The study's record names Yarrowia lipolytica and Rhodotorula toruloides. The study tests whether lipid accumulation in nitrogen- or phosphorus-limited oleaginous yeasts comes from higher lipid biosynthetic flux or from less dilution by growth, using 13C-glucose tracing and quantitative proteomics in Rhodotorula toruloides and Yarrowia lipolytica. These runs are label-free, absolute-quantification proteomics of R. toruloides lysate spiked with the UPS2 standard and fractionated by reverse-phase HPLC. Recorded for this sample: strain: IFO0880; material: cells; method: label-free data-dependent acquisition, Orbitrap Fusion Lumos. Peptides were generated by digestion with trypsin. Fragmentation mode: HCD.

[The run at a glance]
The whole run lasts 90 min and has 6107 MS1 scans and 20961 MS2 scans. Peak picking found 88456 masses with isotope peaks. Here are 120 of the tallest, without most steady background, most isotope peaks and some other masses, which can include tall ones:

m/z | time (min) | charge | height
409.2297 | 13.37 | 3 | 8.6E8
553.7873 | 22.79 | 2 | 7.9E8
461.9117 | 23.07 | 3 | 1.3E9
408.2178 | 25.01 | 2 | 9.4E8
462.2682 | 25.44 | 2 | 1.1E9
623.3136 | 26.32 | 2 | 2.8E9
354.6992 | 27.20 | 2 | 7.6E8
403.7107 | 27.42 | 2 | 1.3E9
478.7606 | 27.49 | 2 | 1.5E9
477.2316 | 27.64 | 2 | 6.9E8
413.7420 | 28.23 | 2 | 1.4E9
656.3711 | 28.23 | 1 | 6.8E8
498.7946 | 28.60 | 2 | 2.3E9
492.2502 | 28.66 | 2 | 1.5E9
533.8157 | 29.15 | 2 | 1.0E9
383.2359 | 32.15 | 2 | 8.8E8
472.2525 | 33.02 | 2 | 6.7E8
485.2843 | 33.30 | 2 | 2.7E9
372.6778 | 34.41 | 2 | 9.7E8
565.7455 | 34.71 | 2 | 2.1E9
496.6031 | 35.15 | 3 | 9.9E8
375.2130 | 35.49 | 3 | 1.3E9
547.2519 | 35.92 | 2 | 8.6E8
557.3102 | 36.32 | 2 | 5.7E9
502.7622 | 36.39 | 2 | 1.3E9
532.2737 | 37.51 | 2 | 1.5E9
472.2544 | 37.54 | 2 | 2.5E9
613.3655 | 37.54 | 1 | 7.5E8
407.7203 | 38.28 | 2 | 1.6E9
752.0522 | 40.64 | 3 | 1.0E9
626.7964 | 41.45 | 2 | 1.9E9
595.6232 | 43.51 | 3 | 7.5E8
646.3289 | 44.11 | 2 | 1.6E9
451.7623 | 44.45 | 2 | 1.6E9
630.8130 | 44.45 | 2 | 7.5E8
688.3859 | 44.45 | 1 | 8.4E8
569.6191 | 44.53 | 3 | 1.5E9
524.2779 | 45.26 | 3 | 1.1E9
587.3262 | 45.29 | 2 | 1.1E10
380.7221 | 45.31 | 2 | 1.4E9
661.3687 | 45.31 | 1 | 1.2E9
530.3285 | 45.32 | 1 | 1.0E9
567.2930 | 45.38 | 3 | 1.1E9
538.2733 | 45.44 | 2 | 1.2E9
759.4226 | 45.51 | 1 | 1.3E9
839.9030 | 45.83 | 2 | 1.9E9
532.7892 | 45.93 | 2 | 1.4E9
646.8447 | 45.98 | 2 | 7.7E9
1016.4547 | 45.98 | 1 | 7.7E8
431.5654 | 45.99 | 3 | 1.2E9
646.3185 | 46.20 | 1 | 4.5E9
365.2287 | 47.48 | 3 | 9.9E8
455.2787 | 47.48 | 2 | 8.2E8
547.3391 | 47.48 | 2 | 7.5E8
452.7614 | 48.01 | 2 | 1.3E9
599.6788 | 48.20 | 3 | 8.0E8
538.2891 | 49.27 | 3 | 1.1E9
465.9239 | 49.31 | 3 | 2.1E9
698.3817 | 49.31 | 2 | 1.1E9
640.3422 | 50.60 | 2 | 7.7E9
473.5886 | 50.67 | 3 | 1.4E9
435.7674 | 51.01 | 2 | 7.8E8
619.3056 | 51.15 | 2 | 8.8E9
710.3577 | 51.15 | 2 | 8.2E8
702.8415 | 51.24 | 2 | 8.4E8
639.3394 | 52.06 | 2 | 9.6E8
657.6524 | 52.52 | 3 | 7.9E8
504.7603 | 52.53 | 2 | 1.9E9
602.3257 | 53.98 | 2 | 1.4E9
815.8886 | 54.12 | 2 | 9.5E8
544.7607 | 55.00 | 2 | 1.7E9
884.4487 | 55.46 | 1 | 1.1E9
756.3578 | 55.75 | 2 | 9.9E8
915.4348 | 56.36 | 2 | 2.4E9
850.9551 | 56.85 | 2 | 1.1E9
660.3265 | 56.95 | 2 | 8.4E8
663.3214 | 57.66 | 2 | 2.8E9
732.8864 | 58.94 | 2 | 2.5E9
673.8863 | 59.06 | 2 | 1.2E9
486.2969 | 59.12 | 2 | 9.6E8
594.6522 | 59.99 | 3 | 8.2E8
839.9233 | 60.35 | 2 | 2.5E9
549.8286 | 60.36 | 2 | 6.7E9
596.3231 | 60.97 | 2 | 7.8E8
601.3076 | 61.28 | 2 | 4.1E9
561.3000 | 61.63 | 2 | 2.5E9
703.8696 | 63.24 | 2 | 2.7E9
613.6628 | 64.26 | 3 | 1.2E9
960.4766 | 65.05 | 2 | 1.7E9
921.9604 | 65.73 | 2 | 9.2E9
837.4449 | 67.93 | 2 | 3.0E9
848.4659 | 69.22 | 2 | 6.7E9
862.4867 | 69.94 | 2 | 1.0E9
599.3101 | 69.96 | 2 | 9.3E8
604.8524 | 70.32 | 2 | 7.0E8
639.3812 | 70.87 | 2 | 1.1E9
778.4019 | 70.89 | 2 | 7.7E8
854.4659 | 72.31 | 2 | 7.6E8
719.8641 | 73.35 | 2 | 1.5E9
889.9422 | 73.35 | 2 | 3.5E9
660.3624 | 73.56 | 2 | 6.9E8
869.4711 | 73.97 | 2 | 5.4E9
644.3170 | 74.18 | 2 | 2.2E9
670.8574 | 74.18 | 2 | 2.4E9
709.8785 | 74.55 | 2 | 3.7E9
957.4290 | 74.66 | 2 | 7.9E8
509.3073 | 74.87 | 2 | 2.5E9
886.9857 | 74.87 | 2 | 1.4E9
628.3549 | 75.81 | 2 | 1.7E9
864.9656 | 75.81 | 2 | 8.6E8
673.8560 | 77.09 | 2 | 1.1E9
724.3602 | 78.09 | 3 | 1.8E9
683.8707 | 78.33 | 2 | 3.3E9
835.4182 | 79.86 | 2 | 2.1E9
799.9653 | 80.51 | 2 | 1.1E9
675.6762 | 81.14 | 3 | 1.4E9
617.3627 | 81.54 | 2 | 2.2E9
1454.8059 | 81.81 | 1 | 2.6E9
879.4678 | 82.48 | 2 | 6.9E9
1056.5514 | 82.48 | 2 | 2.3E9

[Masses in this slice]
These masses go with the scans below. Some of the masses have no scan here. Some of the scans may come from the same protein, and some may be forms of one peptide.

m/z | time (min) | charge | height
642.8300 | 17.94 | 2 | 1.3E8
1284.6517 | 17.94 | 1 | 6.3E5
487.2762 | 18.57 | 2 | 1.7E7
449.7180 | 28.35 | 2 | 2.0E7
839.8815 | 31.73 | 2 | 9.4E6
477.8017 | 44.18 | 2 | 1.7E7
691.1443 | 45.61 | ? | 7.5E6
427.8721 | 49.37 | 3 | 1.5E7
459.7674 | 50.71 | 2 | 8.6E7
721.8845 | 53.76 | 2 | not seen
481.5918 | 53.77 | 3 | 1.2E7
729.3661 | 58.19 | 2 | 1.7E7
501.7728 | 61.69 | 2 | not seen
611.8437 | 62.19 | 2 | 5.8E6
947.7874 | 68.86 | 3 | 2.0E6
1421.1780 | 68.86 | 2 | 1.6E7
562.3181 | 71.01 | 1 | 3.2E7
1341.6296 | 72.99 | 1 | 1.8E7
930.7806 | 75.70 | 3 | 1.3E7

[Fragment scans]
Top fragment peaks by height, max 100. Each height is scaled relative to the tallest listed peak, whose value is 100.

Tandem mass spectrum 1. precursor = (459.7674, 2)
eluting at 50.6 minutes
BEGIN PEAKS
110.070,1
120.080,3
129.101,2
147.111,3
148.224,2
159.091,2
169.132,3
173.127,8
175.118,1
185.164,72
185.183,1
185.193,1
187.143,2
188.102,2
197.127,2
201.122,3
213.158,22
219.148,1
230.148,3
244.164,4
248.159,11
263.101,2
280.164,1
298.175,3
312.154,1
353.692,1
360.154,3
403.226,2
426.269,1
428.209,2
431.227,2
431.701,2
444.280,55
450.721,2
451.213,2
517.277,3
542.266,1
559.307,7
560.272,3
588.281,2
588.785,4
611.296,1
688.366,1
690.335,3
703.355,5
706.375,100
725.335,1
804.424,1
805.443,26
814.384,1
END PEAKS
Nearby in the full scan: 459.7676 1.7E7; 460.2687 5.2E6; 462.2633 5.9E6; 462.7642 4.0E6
Best match: IVFDPVTK (very high, 99%)
From: BY PROTMAP: gi|342320658|gb|EGU12597.1| Ribosomal processing [Rhodotorula glutinis ATCC 204091] (FGENESH: predicted gene_1.172, A0A0K3CB04)
Explained peaks:
- 120.080: Imm-F
- 129.101: y1-H2O
- 147.111: y1
- 169.132: int PV-CO
- 173.127: int VT-CO
- 185.164: a2
- 197.127: int PV
- 201.122: int VT
- 213.158: b2
- 230.148: y2-H2O
- 248.159: y2
- 263.101: int FD
- 280.164: int PVT-H2O
- 298.175: int PVT
- 312.154: int DPV
- 353.692: y6²⁺
- 360.154: int FDP
- 403.226: y7²⁺
- 426.269: y4-H2O
- 444.280: y4
- 559.307: y5
- 688.366: y6-H2O
- 706.375: y6
- 805.443: y7

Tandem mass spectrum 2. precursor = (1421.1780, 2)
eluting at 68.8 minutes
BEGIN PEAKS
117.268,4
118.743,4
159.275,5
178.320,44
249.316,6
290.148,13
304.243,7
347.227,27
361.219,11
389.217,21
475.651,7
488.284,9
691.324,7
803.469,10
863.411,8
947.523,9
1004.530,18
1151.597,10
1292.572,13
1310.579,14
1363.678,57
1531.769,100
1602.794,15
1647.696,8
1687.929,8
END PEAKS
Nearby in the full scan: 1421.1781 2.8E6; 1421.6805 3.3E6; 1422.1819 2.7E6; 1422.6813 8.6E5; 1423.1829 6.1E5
Best match: AAFVVSSNSSSDSAPAPDFGGSSANAISLK (high, 90%)
From: BY PROTMAP: gi|342320658|gb|EGU12597.1| Ribosomal processing [Rhodotorula glutinis ATCC 204091] (FGENESH: predicted gene_1.172, A0A0K3CB04)
Explained peaks:
- 290.148: b3
- 347.227: y3
- 361.219: a4
- 389.217: b4
- 488.284: b5
- 863.411: b9
- 947.523: y10
- 1004.530: y11
- 1151.597: y12
- 1292.572: b14-H2O
- 1310.579: b14
- 1363.678: y14
- 1531.769: y16
- 1602.794: y17

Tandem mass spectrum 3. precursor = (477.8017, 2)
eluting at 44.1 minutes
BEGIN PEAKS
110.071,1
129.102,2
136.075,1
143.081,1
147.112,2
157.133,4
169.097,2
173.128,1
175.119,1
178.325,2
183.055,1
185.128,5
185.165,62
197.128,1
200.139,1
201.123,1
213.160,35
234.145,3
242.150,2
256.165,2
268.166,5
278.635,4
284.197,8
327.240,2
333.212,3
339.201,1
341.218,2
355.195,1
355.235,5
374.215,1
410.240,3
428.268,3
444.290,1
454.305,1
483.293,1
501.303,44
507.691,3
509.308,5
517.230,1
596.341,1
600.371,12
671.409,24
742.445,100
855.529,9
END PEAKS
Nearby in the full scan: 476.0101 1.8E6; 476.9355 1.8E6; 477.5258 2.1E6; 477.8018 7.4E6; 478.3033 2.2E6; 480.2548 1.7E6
Best match: VLAAVPAVSK (very high, 99%)
From: BY PROTMAP: gi|342320658|gb|EGU12597.1| Ribosomal processing [Rhodotorula glutinis ATCC 204091] (FGENESH: predicted gene_1.172, A0A0K3CB04)
Explained peaks:
- 129.102: y1-H2O
- 143.081: int AA
- 147.112: y1
- 157.133: int LA-CO
- 169.097: int PA
- 185.128: int LA
- 185.165: a2
- 197.128: int VP
- 213.160: b2
- 234.145: y2
- 242.150: y5-H2O²⁺
- 256.165: int LAA
- 268.166: int AVP
- 284.197: b3
- 327.240: a4
- 333.212: y3
- 339.201: int AAVP
- 355.195: int PAVS
- 355.235: b4
- 428.268: y9²⁺
- 454.305: b5
- 483.293: y5-H2O
- 501.303: y5
- 600.371: y6
- 671.409: y7
- 742.445: y8
- 855.529: y9

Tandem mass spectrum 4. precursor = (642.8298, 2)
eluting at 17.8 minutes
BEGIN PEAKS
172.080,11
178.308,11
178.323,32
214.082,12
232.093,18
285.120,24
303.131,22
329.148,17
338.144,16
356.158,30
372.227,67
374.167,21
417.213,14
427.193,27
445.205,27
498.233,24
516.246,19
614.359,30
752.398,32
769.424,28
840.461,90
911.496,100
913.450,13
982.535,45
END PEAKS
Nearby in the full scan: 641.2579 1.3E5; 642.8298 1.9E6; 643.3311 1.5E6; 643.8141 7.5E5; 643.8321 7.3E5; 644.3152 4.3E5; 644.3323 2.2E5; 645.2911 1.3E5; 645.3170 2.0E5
Best match: SGSAAAAQPATPGAK (high, 90%)
From: BY PROTMAP: gi|472584451|gb|EMS22045.1| protein of UPF0121 family [Rhodosporidium toruloides NP11] gi|647395210|emb|CDR36458.1| RHTO0S02e02454g1_1 [Rhodosporidium toruloides] (FGENESH: predicted gene_17.156, A0A0K3CRU5)
Explained peaks:
- 214.082: b3-H2O
- 232.093: b3
- 285.120: b4-H2O
- 303.131: b4
- 356.158: b5-H2O
- 372.227: y4
- 374.167: b5
- 417.213: a6
- 427.193: b6-H2O
- 445.205: b6
- 498.233: b7-H2O
- 516.246: b7
- 752.398: y8-NH3
- 769.424: y8
- 840.461: y9
- 911.496: y10
- 913.450: b11
- 982.535: y11

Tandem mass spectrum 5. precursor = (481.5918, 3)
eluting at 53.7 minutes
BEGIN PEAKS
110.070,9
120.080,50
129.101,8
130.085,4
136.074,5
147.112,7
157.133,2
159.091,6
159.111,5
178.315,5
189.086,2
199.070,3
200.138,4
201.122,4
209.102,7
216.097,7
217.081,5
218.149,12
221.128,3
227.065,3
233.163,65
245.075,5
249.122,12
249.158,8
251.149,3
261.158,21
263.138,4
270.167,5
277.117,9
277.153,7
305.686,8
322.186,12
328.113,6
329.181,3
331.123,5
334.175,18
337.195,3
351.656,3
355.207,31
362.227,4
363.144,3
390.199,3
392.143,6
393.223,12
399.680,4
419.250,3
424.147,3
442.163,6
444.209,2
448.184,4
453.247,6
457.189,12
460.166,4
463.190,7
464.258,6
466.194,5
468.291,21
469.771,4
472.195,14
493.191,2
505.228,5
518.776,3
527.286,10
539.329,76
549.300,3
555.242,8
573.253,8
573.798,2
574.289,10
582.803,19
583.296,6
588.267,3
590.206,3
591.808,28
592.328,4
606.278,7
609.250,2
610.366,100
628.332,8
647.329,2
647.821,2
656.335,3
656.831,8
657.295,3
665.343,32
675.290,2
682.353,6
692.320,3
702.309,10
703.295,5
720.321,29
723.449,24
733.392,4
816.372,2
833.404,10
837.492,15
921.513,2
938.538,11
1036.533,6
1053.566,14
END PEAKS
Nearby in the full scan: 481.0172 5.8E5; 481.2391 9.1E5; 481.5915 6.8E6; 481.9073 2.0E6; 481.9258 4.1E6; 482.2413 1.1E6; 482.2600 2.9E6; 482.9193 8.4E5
Best match: LFEDTNLAAIHAK (very high, 99%)
From: Histone-fold-containing protein (AAT19DRAFT_8629, A0A2T0AHS0)
Explained peaks:
- 110.070: Imm-H
- 120.080: Imm-F
- 129.101: y1-H2O
- 130.085: y1-NH3
- 147.112: y1
- 189.086: int DT-CO
- 199.070: int DT-H2O
- 200.138: y2-H2O
- 201.122: y2-NH3
- 209.102: int HA
- 216.097: int TN
- 217.081: int DT
- 218.149: y2
- 227.065: int ED-H2O
- 233.163: a2
- 245.075: int ED
- 249.122: int FE-CO
- 251.149: int IH
- 261.158: b2
- 270.167: y5²⁺
- 277.117: int FE
- 305.686: y6²⁺
- 322.186: int AIH
- 329.181: int TNL
- 331.123: int DTN
- 337.195: y3-H2O
- 355.207: y3
- 362.227: y7²⁺
- 390.199: b3
- 392.143: int FED
- 393.223: int AAIH
- 419.250: y8²⁺
- 444.209: int DTNL
- 460.166: int EDTN
- 468.291: y4
- 469.771: y9²⁺
- 493.191: int FEDT
- 505.228: b4
- 518.776: y10-NH3²⁺
- 527.286: y10²⁺
- 539.329: y5
- 582.803: y11-H2O²⁺
- 583.296: y11-NH3²⁺
- 588.267: b5-H2O
- 591.808: y11²⁺
- 606.278: b5
- 610.366: y6
- 656.335: y12-H2O²⁺
- 656.831: y12-NH3²⁺
- 665.343: y12²⁺
- 692.320: a6
- 702.309: b6-H2O
- 703.295: b6-NH3
- 720.321: b6
- 723.449: y7
- 816.372: b7-NH3
- 833.404: b7
- 837.492: y8
- 921.513: y9-NH3
- 938.538: y9
- 1036.533: y10-NH3
- 1053.566: y10

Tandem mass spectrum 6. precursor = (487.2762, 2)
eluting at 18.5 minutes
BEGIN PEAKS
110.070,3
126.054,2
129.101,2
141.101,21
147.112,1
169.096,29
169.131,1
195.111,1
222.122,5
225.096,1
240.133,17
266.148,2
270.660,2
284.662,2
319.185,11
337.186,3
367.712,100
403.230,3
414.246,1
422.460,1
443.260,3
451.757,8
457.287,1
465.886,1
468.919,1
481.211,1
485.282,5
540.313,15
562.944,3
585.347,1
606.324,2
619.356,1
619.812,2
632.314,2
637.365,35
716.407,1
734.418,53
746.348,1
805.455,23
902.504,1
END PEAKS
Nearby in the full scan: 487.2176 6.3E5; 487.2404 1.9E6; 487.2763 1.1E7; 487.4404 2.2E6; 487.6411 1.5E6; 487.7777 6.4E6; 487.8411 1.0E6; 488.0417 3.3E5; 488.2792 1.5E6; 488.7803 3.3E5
Best match: APAPPPPQAK (very high, 99%)
From: BY PROTMAP: gi|342320658|gb|EGU12597.1| Ribosomal processing [Rhodotorula glutinis ATCC 204091] (FGENESH: predicted gene_1.172, A0A0K3CB04)
Explained peaks:
- 129.101: y1-H2O
- 141.101: a2
- 147.112: y1
- 169.096: b2
- 195.111: int PP
- 222.122: b3-H2O
- 240.133: b3
- 266.148: int PAP
- 270.660: y5²⁺
- 319.185: y6²⁺
- 337.186: b4
- 367.712: y7²⁺
- 403.230: y8²⁺
- 443.260: y4
- 451.757: y9²⁺
- 540.313: y5
- 637.365: y6
- 734.418: y7
- 805.455: y8
- 902.504: y9

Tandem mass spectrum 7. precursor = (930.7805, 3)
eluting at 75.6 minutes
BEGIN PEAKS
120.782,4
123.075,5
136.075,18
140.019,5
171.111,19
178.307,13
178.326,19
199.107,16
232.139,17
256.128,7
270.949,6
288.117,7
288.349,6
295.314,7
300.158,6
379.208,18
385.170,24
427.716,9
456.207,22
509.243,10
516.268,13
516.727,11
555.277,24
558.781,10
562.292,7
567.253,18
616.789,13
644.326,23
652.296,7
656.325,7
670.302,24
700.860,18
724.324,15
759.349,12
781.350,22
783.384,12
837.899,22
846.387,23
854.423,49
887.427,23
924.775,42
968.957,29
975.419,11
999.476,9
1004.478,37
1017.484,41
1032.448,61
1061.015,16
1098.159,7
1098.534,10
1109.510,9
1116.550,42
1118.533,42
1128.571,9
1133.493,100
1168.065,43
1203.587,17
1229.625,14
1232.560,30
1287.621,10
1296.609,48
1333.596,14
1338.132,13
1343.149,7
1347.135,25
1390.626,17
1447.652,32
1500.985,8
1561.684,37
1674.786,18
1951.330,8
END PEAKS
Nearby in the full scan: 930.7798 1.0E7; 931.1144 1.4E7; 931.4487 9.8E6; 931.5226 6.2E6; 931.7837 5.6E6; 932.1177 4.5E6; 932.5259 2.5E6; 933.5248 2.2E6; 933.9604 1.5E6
Best match: PTGEAVDLAYVLNGGTVTGESDQHFGR (very high, 99%)
From: RHTO0S10e04544g1_1 (RHTO0S_10e04544g, A0A061B6P9)
Explained peaks:
- 136.075: Imm-Y
- 171.111: a2
- 199.107: b2
- 232.139: y2
- 256.128: b3
- 288.117: int TGE
- 379.208: y3
- 385.170: b4
- 456.207: b5
- 516.268: y4
- 516.727: y9²⁺
- 555.277: b6
- 567.253: y10²⁺
- 616.789: y11²⁺
- 644.326: y5
- 652.296: b7-H2O
- 670.302: b7
- 724.324: y14²⁺
- 759.349: y6
- 781.350: y15²⁺
- 783.384: b8
- 837.899: y16²⁺
- 846.387: y7
- 854.423: b9
- 887.427: y17²⁺
- 924.775: parent-H2O³⁺
- 968.957: y18²⁺
- 975.419: y8
- 999.476: b10-H2O
- 1004.478: y19²⁺
- 1017.484: b10
- 1032.448: y9
- 1061.015: y20²⁺
- 1098.534: b11-H2O
- 1109.510: y21-H2O²⁺
- 1116.550: b11
- 1118.533: y21²⁺
- 1133.493: y10
- 1168.065: y22²⁺
- 1203.587: y23²⁺
- 1229.625: b12
- 1232.560: y11
- 1287.621: y25-H2O²⁺
- 1296.609: y25²⁺
- 1333.596: y12
- 1338.132: y26-H2O²⁺
- 1347.135: y26²⁺
- 1390.626: y13
- 1447.652: y14
- 1561.684: y15
- 1674.786: y16

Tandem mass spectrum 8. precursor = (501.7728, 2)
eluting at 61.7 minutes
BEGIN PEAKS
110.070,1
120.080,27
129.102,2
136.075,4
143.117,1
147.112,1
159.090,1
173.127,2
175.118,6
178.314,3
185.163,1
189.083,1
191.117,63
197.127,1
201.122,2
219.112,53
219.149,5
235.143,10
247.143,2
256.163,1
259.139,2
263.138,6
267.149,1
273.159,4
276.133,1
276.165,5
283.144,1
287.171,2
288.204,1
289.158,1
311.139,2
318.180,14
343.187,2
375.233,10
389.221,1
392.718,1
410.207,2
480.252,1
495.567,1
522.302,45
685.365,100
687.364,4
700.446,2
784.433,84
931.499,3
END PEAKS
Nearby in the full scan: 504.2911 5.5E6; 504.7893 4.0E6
Best match: AFVYFVTR (very high, 99%)
From: BY PROTMAP: gi|342320658|gb|EGU12597.1| Ribosomal processing [Rhodotorula glutinis ATCC 204091] (FGENESH: predicted gene_1.172, A0A0K3CB04)
Explained peaks:
- 120.080: Imm-F
- 136.075: Imm-Y
- 173.127: int VT-CO
- 175.118: y1
- 191.117: a2
- 201.122: int VT
- 219.112: b2
- 219.149: int FV-CO
- 235.143: int VY-CO
- 247.143: int FV
- 259.139: y2-NH3
- 263.138: int VY
- 276.165: y2
- 283.144: int YF-CO
- 311.139: int YF
- 318.180: b3
- 343.187: y5²⁺
- 375.233: y3
- 392.718: y6²⁺
- 410.207: int FVY
- 522.302: y4
- 685.365: y5
- 784.433: y6
- 931.499: y7

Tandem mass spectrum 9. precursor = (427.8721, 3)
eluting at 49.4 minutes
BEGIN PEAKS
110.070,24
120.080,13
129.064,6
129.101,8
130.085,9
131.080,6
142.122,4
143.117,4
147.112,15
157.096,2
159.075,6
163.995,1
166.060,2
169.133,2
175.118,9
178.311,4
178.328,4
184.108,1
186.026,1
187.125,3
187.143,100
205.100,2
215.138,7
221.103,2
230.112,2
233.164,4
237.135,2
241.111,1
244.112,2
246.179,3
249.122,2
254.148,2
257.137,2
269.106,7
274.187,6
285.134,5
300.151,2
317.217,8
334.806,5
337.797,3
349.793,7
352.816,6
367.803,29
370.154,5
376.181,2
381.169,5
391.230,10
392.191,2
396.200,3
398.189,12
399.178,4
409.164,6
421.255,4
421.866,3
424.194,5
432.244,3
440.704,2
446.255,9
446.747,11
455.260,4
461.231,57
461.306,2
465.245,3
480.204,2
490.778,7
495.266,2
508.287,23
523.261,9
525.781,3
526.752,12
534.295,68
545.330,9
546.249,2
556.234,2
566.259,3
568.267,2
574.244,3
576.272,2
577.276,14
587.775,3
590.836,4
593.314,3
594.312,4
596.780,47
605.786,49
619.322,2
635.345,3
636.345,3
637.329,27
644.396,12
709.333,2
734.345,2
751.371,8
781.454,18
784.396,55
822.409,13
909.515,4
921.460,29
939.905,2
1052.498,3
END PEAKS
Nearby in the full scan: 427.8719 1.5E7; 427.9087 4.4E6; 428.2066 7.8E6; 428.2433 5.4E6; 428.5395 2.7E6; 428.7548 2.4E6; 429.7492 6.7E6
Best match: AGTMHFESFVR (very high, 99%)
From: Uncharacterized protein (FGENESH: predicted gene_8.348, A0A0K3CJ06)
Explained peaks:
- 110.070: Imm-H
- 120.080: Imm-F
- 129.064: b2
- 131.080: int GT-CO
- 159.075: int GT
- 175.118: y1
- 230.112: b3
- 241.111: int MH-CO
- 257.137: int HF-CO
- 269.106: int MH
- 274.187: y2
- 285.134: int HF
- 370.154: int TMH
- 421.255: y3
- 421.866: parent-H2O³⁺
- 461.231: y7²⁺
- 480.204: b5-H2O
- 508.287: y4
- 526.752: y8²⁺
- 568.267: y9-H2O²⁺
- 577.276: y9²⁺
- 596.780: y10-H2O²⁺
- 605.786: y10²⁺
- 619.322: y5-H2O
- 637.329: y5
- 784.396: y6
- 921.460: y7
- 1052.498: y8
Probable second peptide in the scan: TISAQHVLDAVK [z=3] - y1 147.112, b2 215.138, y2 246.179, y3 317.217, y4 432.244, y5 545.330, y6 644.396, y7 781.454, y8 909.515

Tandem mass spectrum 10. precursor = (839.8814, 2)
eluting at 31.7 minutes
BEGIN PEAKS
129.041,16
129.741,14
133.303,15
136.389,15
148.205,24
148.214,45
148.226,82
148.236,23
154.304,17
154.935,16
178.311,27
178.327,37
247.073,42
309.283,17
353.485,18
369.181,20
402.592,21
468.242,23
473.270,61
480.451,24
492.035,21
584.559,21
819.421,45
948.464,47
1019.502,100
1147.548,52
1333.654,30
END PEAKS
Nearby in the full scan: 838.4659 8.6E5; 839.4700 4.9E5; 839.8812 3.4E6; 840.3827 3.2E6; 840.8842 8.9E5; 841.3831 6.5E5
Best match: MDVDAQAESSTAPSAAK (high, 90%)
From: BY PROTMAP: gi|342320658|gb|EGU12597.1| Ribosomal processing [Rhodotorula glutinis ATCC 204091] (FGENESH: predicted gene_1.172, A0A0K3CB04)
Explained peaks:
- 247.073: b2
- 473.270: y5
- 819.421: y9
- 948.464: y10
- 1019.502: y11
- 1147.548: y12

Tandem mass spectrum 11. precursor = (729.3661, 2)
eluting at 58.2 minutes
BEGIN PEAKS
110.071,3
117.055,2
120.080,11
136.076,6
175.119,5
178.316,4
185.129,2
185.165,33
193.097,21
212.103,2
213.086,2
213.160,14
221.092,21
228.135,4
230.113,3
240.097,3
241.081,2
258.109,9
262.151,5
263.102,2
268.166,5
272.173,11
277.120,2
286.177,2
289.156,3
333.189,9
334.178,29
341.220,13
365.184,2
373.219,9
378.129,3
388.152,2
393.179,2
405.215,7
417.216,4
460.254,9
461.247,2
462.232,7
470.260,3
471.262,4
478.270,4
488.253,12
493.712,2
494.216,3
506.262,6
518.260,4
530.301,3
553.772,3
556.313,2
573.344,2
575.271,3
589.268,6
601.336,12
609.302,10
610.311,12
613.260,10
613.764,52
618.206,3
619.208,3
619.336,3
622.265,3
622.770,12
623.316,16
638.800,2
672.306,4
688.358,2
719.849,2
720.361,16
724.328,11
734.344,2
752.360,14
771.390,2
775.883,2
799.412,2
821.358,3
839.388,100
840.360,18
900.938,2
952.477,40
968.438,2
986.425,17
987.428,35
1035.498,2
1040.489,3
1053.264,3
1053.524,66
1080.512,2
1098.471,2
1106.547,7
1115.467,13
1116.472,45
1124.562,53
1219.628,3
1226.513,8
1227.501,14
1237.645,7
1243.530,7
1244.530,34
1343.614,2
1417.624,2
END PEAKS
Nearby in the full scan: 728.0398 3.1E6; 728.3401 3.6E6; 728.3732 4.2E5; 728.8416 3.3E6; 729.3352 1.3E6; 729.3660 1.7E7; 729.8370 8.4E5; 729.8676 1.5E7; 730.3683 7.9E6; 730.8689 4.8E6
Best match: GYLATISEYSTPR (very high, 99%)
From: Snf7-domain containing protein (AAT19DRAFT_15587, A0A2T0A7N5)
Explained peaks:
- 136.076: Imm-Y
- 175.119: y1
- 185.129: int LA
- 193.097: a2
- 221.092: b2
- 268.166: int LAT-H2O
- 272.173: y2
- 286.177: int LAT
- 334.178: b3
- 373.219: y3
- 405.215: b4
- 460.254: y4
- 478.270: a5
- 488.253: b5-H2O
- 506.262: b5
- 518.260: y9-H2O²⁺
- 601.336: b6-H2O
- 623.316: y5
- 720.361: parent-H2O²⁺
- 734.344: y6-H2O
- 752.360: y6
- 839.388: y7
- 952.477: y8
- 1053.524: y9
- 1106.547: y10-H2O
- 1124.562: y10
- 1219.628: y11-H2O
- 1237.645: y11
Probable second peptide in the scan: LVQEFDDFEASR [z=2] - b2 213.160, y2 262.151, y3 333.189, b3 341.220, y4 462.232, b4 470.260, y5 609.302, y6 724.328, y8 986.425, y9 1115.467, y10 1243.530

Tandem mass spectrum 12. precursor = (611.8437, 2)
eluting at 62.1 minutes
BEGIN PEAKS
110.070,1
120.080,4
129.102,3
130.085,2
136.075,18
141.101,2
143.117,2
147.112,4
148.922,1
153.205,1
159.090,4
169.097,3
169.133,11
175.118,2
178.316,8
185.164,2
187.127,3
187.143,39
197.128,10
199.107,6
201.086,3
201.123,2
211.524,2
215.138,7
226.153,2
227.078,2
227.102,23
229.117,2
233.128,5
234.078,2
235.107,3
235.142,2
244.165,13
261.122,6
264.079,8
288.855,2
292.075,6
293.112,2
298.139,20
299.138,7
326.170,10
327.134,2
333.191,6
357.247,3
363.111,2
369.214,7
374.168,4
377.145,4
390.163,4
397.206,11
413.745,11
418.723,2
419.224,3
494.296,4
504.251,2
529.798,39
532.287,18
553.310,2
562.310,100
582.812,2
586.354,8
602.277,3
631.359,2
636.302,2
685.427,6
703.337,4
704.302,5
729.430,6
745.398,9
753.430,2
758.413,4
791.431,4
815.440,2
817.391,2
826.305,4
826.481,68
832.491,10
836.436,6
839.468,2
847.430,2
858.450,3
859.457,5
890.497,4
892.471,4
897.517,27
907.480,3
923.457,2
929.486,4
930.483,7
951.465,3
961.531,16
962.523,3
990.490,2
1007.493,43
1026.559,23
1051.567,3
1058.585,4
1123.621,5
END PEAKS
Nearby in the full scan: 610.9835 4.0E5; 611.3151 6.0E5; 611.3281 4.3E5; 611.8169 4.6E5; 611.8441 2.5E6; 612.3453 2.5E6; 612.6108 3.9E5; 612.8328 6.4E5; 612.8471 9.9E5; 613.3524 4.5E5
Best match: VPEAPPSLVWK (very high, 99%)
From: Uncharacterized protein (FGENESH: predicted gene_12.47, A0A0K3CS67)
Explained peaks:
- 129.102: y1-H2O
- 130.085: y1-NH3
- 147.112: y1
- 159.090: Imm-W
- 169.133: a2
- 197.128: b2
- 298.139: int PEA
- 326.170: b3
- 333.191: y2
- 369.214: a4
- 397.206: b4
- 413.745: y7²⁺
- 494.296: int PPSLV
- 553.310: y10-H2O²⁺
- 562.310: y10²⁺
- 729.430: y6
- 791.431: b8
- 826.481: y7
- 890.497: b9
- 897.517: y8
- 1026.559: y9
- 1123.621: y10
Probable second peptide in the scan: YPEFVTQLPK [z=2] - y2 244.165, b2 261.122, y3 357.247, b3 390.163, y5 586.354, b5 636.302, y6 685.427, y7 832.491, y8 961.531, y9 1058.585

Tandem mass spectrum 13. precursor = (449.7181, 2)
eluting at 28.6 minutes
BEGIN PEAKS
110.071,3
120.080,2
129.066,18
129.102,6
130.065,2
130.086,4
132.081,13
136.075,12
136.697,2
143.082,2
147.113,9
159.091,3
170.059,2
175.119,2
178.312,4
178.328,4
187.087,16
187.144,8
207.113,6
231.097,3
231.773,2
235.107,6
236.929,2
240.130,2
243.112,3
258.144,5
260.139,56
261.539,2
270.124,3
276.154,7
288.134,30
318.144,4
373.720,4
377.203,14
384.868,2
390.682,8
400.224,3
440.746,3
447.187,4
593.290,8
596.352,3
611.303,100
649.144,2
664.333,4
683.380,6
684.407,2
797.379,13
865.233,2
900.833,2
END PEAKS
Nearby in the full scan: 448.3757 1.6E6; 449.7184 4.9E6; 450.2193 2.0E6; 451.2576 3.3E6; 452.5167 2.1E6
Best match: TWYATEK (moderate, 80%)
From: carboxypeptidase C (AAT19DRAFT_9028, A0A2T0AJ22), if the peptide is right
Explained peaks:
- 129.102: y1-H2O
- 130.086: y1-NH3
- 136.075: Imm-Y
- 147.113: y1
- 159.091: Imm-W
- 207.113: int YA-CO
- 231.097: int TE
- 235.107: int YA
- 258.144: y2-H2O
- 260.139: a2
- 270.124: b2-H2O
- 276.154: y2
- 288.134: b2
- 377.203: y3
- 390.682: y6-NH3²⁺
- 593.290: y5-H2O
- 611.303: y5
- 797.379: y6

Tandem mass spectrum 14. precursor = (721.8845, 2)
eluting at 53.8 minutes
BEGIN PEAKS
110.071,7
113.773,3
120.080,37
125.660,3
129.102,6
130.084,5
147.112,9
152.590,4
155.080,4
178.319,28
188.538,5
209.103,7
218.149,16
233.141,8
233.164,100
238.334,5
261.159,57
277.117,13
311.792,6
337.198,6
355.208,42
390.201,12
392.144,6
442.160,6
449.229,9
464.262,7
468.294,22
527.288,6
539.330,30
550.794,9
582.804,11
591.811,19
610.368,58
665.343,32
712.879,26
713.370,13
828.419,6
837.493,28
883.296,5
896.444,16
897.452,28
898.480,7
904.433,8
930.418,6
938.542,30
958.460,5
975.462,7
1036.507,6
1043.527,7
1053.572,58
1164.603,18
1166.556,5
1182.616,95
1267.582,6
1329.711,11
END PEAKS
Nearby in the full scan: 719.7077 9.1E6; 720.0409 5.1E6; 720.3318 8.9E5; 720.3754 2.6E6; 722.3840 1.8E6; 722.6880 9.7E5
Same neutral mass as scan 5, at another charge and at about the same time. Recurring here: that scan's y5, y6, y8, y9, y10, y10²⁺, y11²⁺ and y12²⁺.
Best match: LFEDTNLAAIHAK (very high, 99%)
From: Histone-fold-containing protein (AAT19DRAFT_8629, A0A2T0AHS0)
Explained peaks:
- 110.071: Imm-H
- 120.080: Imm-F
- 129.102: y1-H2O
- 130.084: y1-NH3
- 147.112: y1
- 209.103: int HA
- 218.149: y2
- 233.164: a2
- 261.159: b2
- 277.117: int FE
- 337.198: y3-H2O
- 355.208: y3
- 390.201: b3
- 392.144: int FED
- 468.294: y4
- 527.288: y10²⁺
- 539.330: y5
- 582.804: y11-H2O²⁺
- 591.811: y11²⁺
- 610.368: y6
- 665.343: y12²⁺
- 712.879: parent-H2O²⁺
- 713.370: parent-NH3²⁺
- 837.493: y8
- 904.433: b8
- 938.542: y9
- 958.460: b9-NH3
- 975.462: b9
- 1053.572: y10
- 1164.603: y11-H2O
- 1182.616: y11

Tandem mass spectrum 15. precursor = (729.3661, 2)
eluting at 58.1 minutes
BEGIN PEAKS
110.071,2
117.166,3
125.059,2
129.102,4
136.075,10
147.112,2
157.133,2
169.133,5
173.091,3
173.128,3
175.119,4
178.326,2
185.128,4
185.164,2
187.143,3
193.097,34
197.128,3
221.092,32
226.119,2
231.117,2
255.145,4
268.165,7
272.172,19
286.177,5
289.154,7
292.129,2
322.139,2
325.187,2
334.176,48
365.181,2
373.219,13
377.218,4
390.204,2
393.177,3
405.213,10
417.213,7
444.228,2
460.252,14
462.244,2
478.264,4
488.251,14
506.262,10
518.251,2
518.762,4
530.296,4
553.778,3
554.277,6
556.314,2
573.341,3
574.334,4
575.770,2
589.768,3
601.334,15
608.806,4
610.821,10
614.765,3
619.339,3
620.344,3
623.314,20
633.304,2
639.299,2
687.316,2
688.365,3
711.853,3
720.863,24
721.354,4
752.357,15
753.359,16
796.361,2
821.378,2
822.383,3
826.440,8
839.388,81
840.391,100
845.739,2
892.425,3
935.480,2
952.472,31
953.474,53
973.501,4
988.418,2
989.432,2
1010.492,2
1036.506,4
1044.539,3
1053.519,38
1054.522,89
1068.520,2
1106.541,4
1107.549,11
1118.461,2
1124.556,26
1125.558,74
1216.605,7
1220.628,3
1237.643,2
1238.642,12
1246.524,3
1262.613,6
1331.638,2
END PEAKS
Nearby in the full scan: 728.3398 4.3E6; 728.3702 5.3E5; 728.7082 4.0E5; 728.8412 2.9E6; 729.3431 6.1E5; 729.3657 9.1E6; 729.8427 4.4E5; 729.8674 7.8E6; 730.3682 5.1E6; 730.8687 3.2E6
The same precursor as scan 11 and at about the same time. Recurring here: that scan's y4, y5, y6, y7, y8, y9, y10 and y11.
Best match: GYLATISEYSTPR (very high, 99%)
From: Snf7-domain containing protein (AAT19DRAFT_15587, A0A2T0A7N5)
Explained peaks:
- 136.075: Imm-Y
- 157.133: int LA-CO
- 173.091: int AT
- 175.119: y1
- 185.128: int LA
- 193.097: a2
- 221.092: b2
- 255.145: y2-NH3
- 268.165: int LAT-H2O
- 272.172: y2
- 286.177: int LAT
- 334.176: b3
- 373.219: y3
- 377.218: a4
- 405.213: b4
- 460.252: y4
- 478.264: a5
- 488.251: b5-H2O
- 506.262: b5
- 553.778: y10-H2O²⁺
- 601.334: b6-H2O
- 619.339: b6
- 623.314: y5
- 688.365: b7-H2O
- 752.357: y6
- 821.378: y7-H2O
- 839.388: y7
- 952.472: y8
- 1053.519: y9
- 1106.541: y10-H2O
- 1124.556: y10
- 1237.643: y11

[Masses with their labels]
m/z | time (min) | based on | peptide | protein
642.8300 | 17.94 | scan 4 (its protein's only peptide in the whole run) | SGSAAAAQPATPGAK | BY PROTMAP: gi|472584451|gb|EMS22045.1| protein of UPF0121 family [Rhodosporidium toruloides NP11] gi|647395210|emb|CDR36458.1| RHTO0S02e02454g1_1 [Rhodosporidium toruloides] (A0A0K3CRU5) (rests on one peptide)
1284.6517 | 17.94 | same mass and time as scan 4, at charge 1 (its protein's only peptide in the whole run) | SGSAAAAQPATPGAK | BY PROTMAP: gi|472584451|gb|EMS22045.1| protein of UPF0121 family [Rhodosporidium toruloides NP11] gi|647395210|emb|CDR36458.1| RHTO0S02e02454g1_1 [Rhodosporidium toruloides] (A0A0K3CRU5) (rests on one peptide)
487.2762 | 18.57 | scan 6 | APAPPPPQAK | BY PROTMAP: gi|342320658|gb|EGU12597.1| Ribosomal processing [Rhodotorula glutinis ATCC 204091] (A0A0K3CB04)
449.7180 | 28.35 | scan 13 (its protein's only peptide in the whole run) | TWYATEK (uncertain) | carboxypeptidase C (A0A2T0AJ22), if the peptide is right (rests on one peptide)
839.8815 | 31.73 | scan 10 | MDVDAQAESSTAPSAAK | BY PROTMAP: gi|342320658|gb|EGU12597.1| Ribosomal processing [Rhodotorula glutinis ATCC 204091] (A0A0K3CB04)
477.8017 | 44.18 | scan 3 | VLAAVPAVSK | BY PROTMAP: gi|342320658|gb|EGU12597.1| Ribosomal processing [Rhodotorula glutinis ATCC 204091] (A0A0K3CB04)
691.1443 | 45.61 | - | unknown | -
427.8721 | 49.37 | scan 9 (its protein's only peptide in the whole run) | AGTMHFESFVR | Uncharacterized protein (A0A0K3CJ06) (rests on one peptide)
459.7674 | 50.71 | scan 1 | IVFDPVTK | BY PROTMAP: gi|342320658|gb|EGU12597.1| Ribosomal processing [Rhodotorula glutinis ATCC 204091] (A0A0K3CB04)
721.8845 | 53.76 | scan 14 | LFEDTNLAAIHAK | Histone-fold-containing protein (A0A2T0AHS0)
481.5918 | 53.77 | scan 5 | LFEDTNLAAIHAK | Histone-fold-containing protein (A0A2T0AHS0)
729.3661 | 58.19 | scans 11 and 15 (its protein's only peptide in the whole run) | GYLATISEYSTPR | Snf7-domain containing protein (A0A2T0A7N5) (rests on one peptide)
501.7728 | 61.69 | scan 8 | AFVYFVTR | BY PROTMAP: gi|342320658|gb|EGU12597.1| Ribosomal processing [Rhodotorula glutinis ATCC 204091] (A0A0K3CB04)
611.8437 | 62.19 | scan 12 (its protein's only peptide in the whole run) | VPEAPPSLVWK | Uncharacterized protein (A0A0K3CS67) (rests on one peptide)
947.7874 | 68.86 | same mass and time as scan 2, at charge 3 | AAFVVSSNSSSDSAPAPDFGGSSANAISLK | BY PROTMAP: gi|342320658|gb|EGU12597.1| Ribosomal processing [Rhodotorula glutinis ATCC 204091] (A0A0K3CB04)
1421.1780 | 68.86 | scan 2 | AAFVVSSNSSSDSAPAPDFGGSSANAISLK | BY PROTMAP: gi|342320658|gb|EGU12597.1| Ribosomal processing [Rhodotorula glutinis ATCC 204091] (A0A0K3CB04)
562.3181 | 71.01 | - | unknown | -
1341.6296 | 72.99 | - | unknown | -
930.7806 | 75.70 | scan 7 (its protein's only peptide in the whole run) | PTGEAVDLAYVLNGGTVTGESDQHFGR | RHTO0S10e04544g1_1 (A0A061B6P9) (rests on one peptide)

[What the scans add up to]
- Scans 1, 2, 3, 6, 8 and 10: 6 peptides of BY PROTMAP: gi|342320658|gb|EGU12597.1| Ribosomal processing [Rhodotorula glutinis ATCC 204091] (FGENESH: predicted gene_1.172, A0A0K3CB04). These scans cover residues 130-159, 253-262, 319-335, 464-471, 659-666 and 726-735 of its 1132 residues.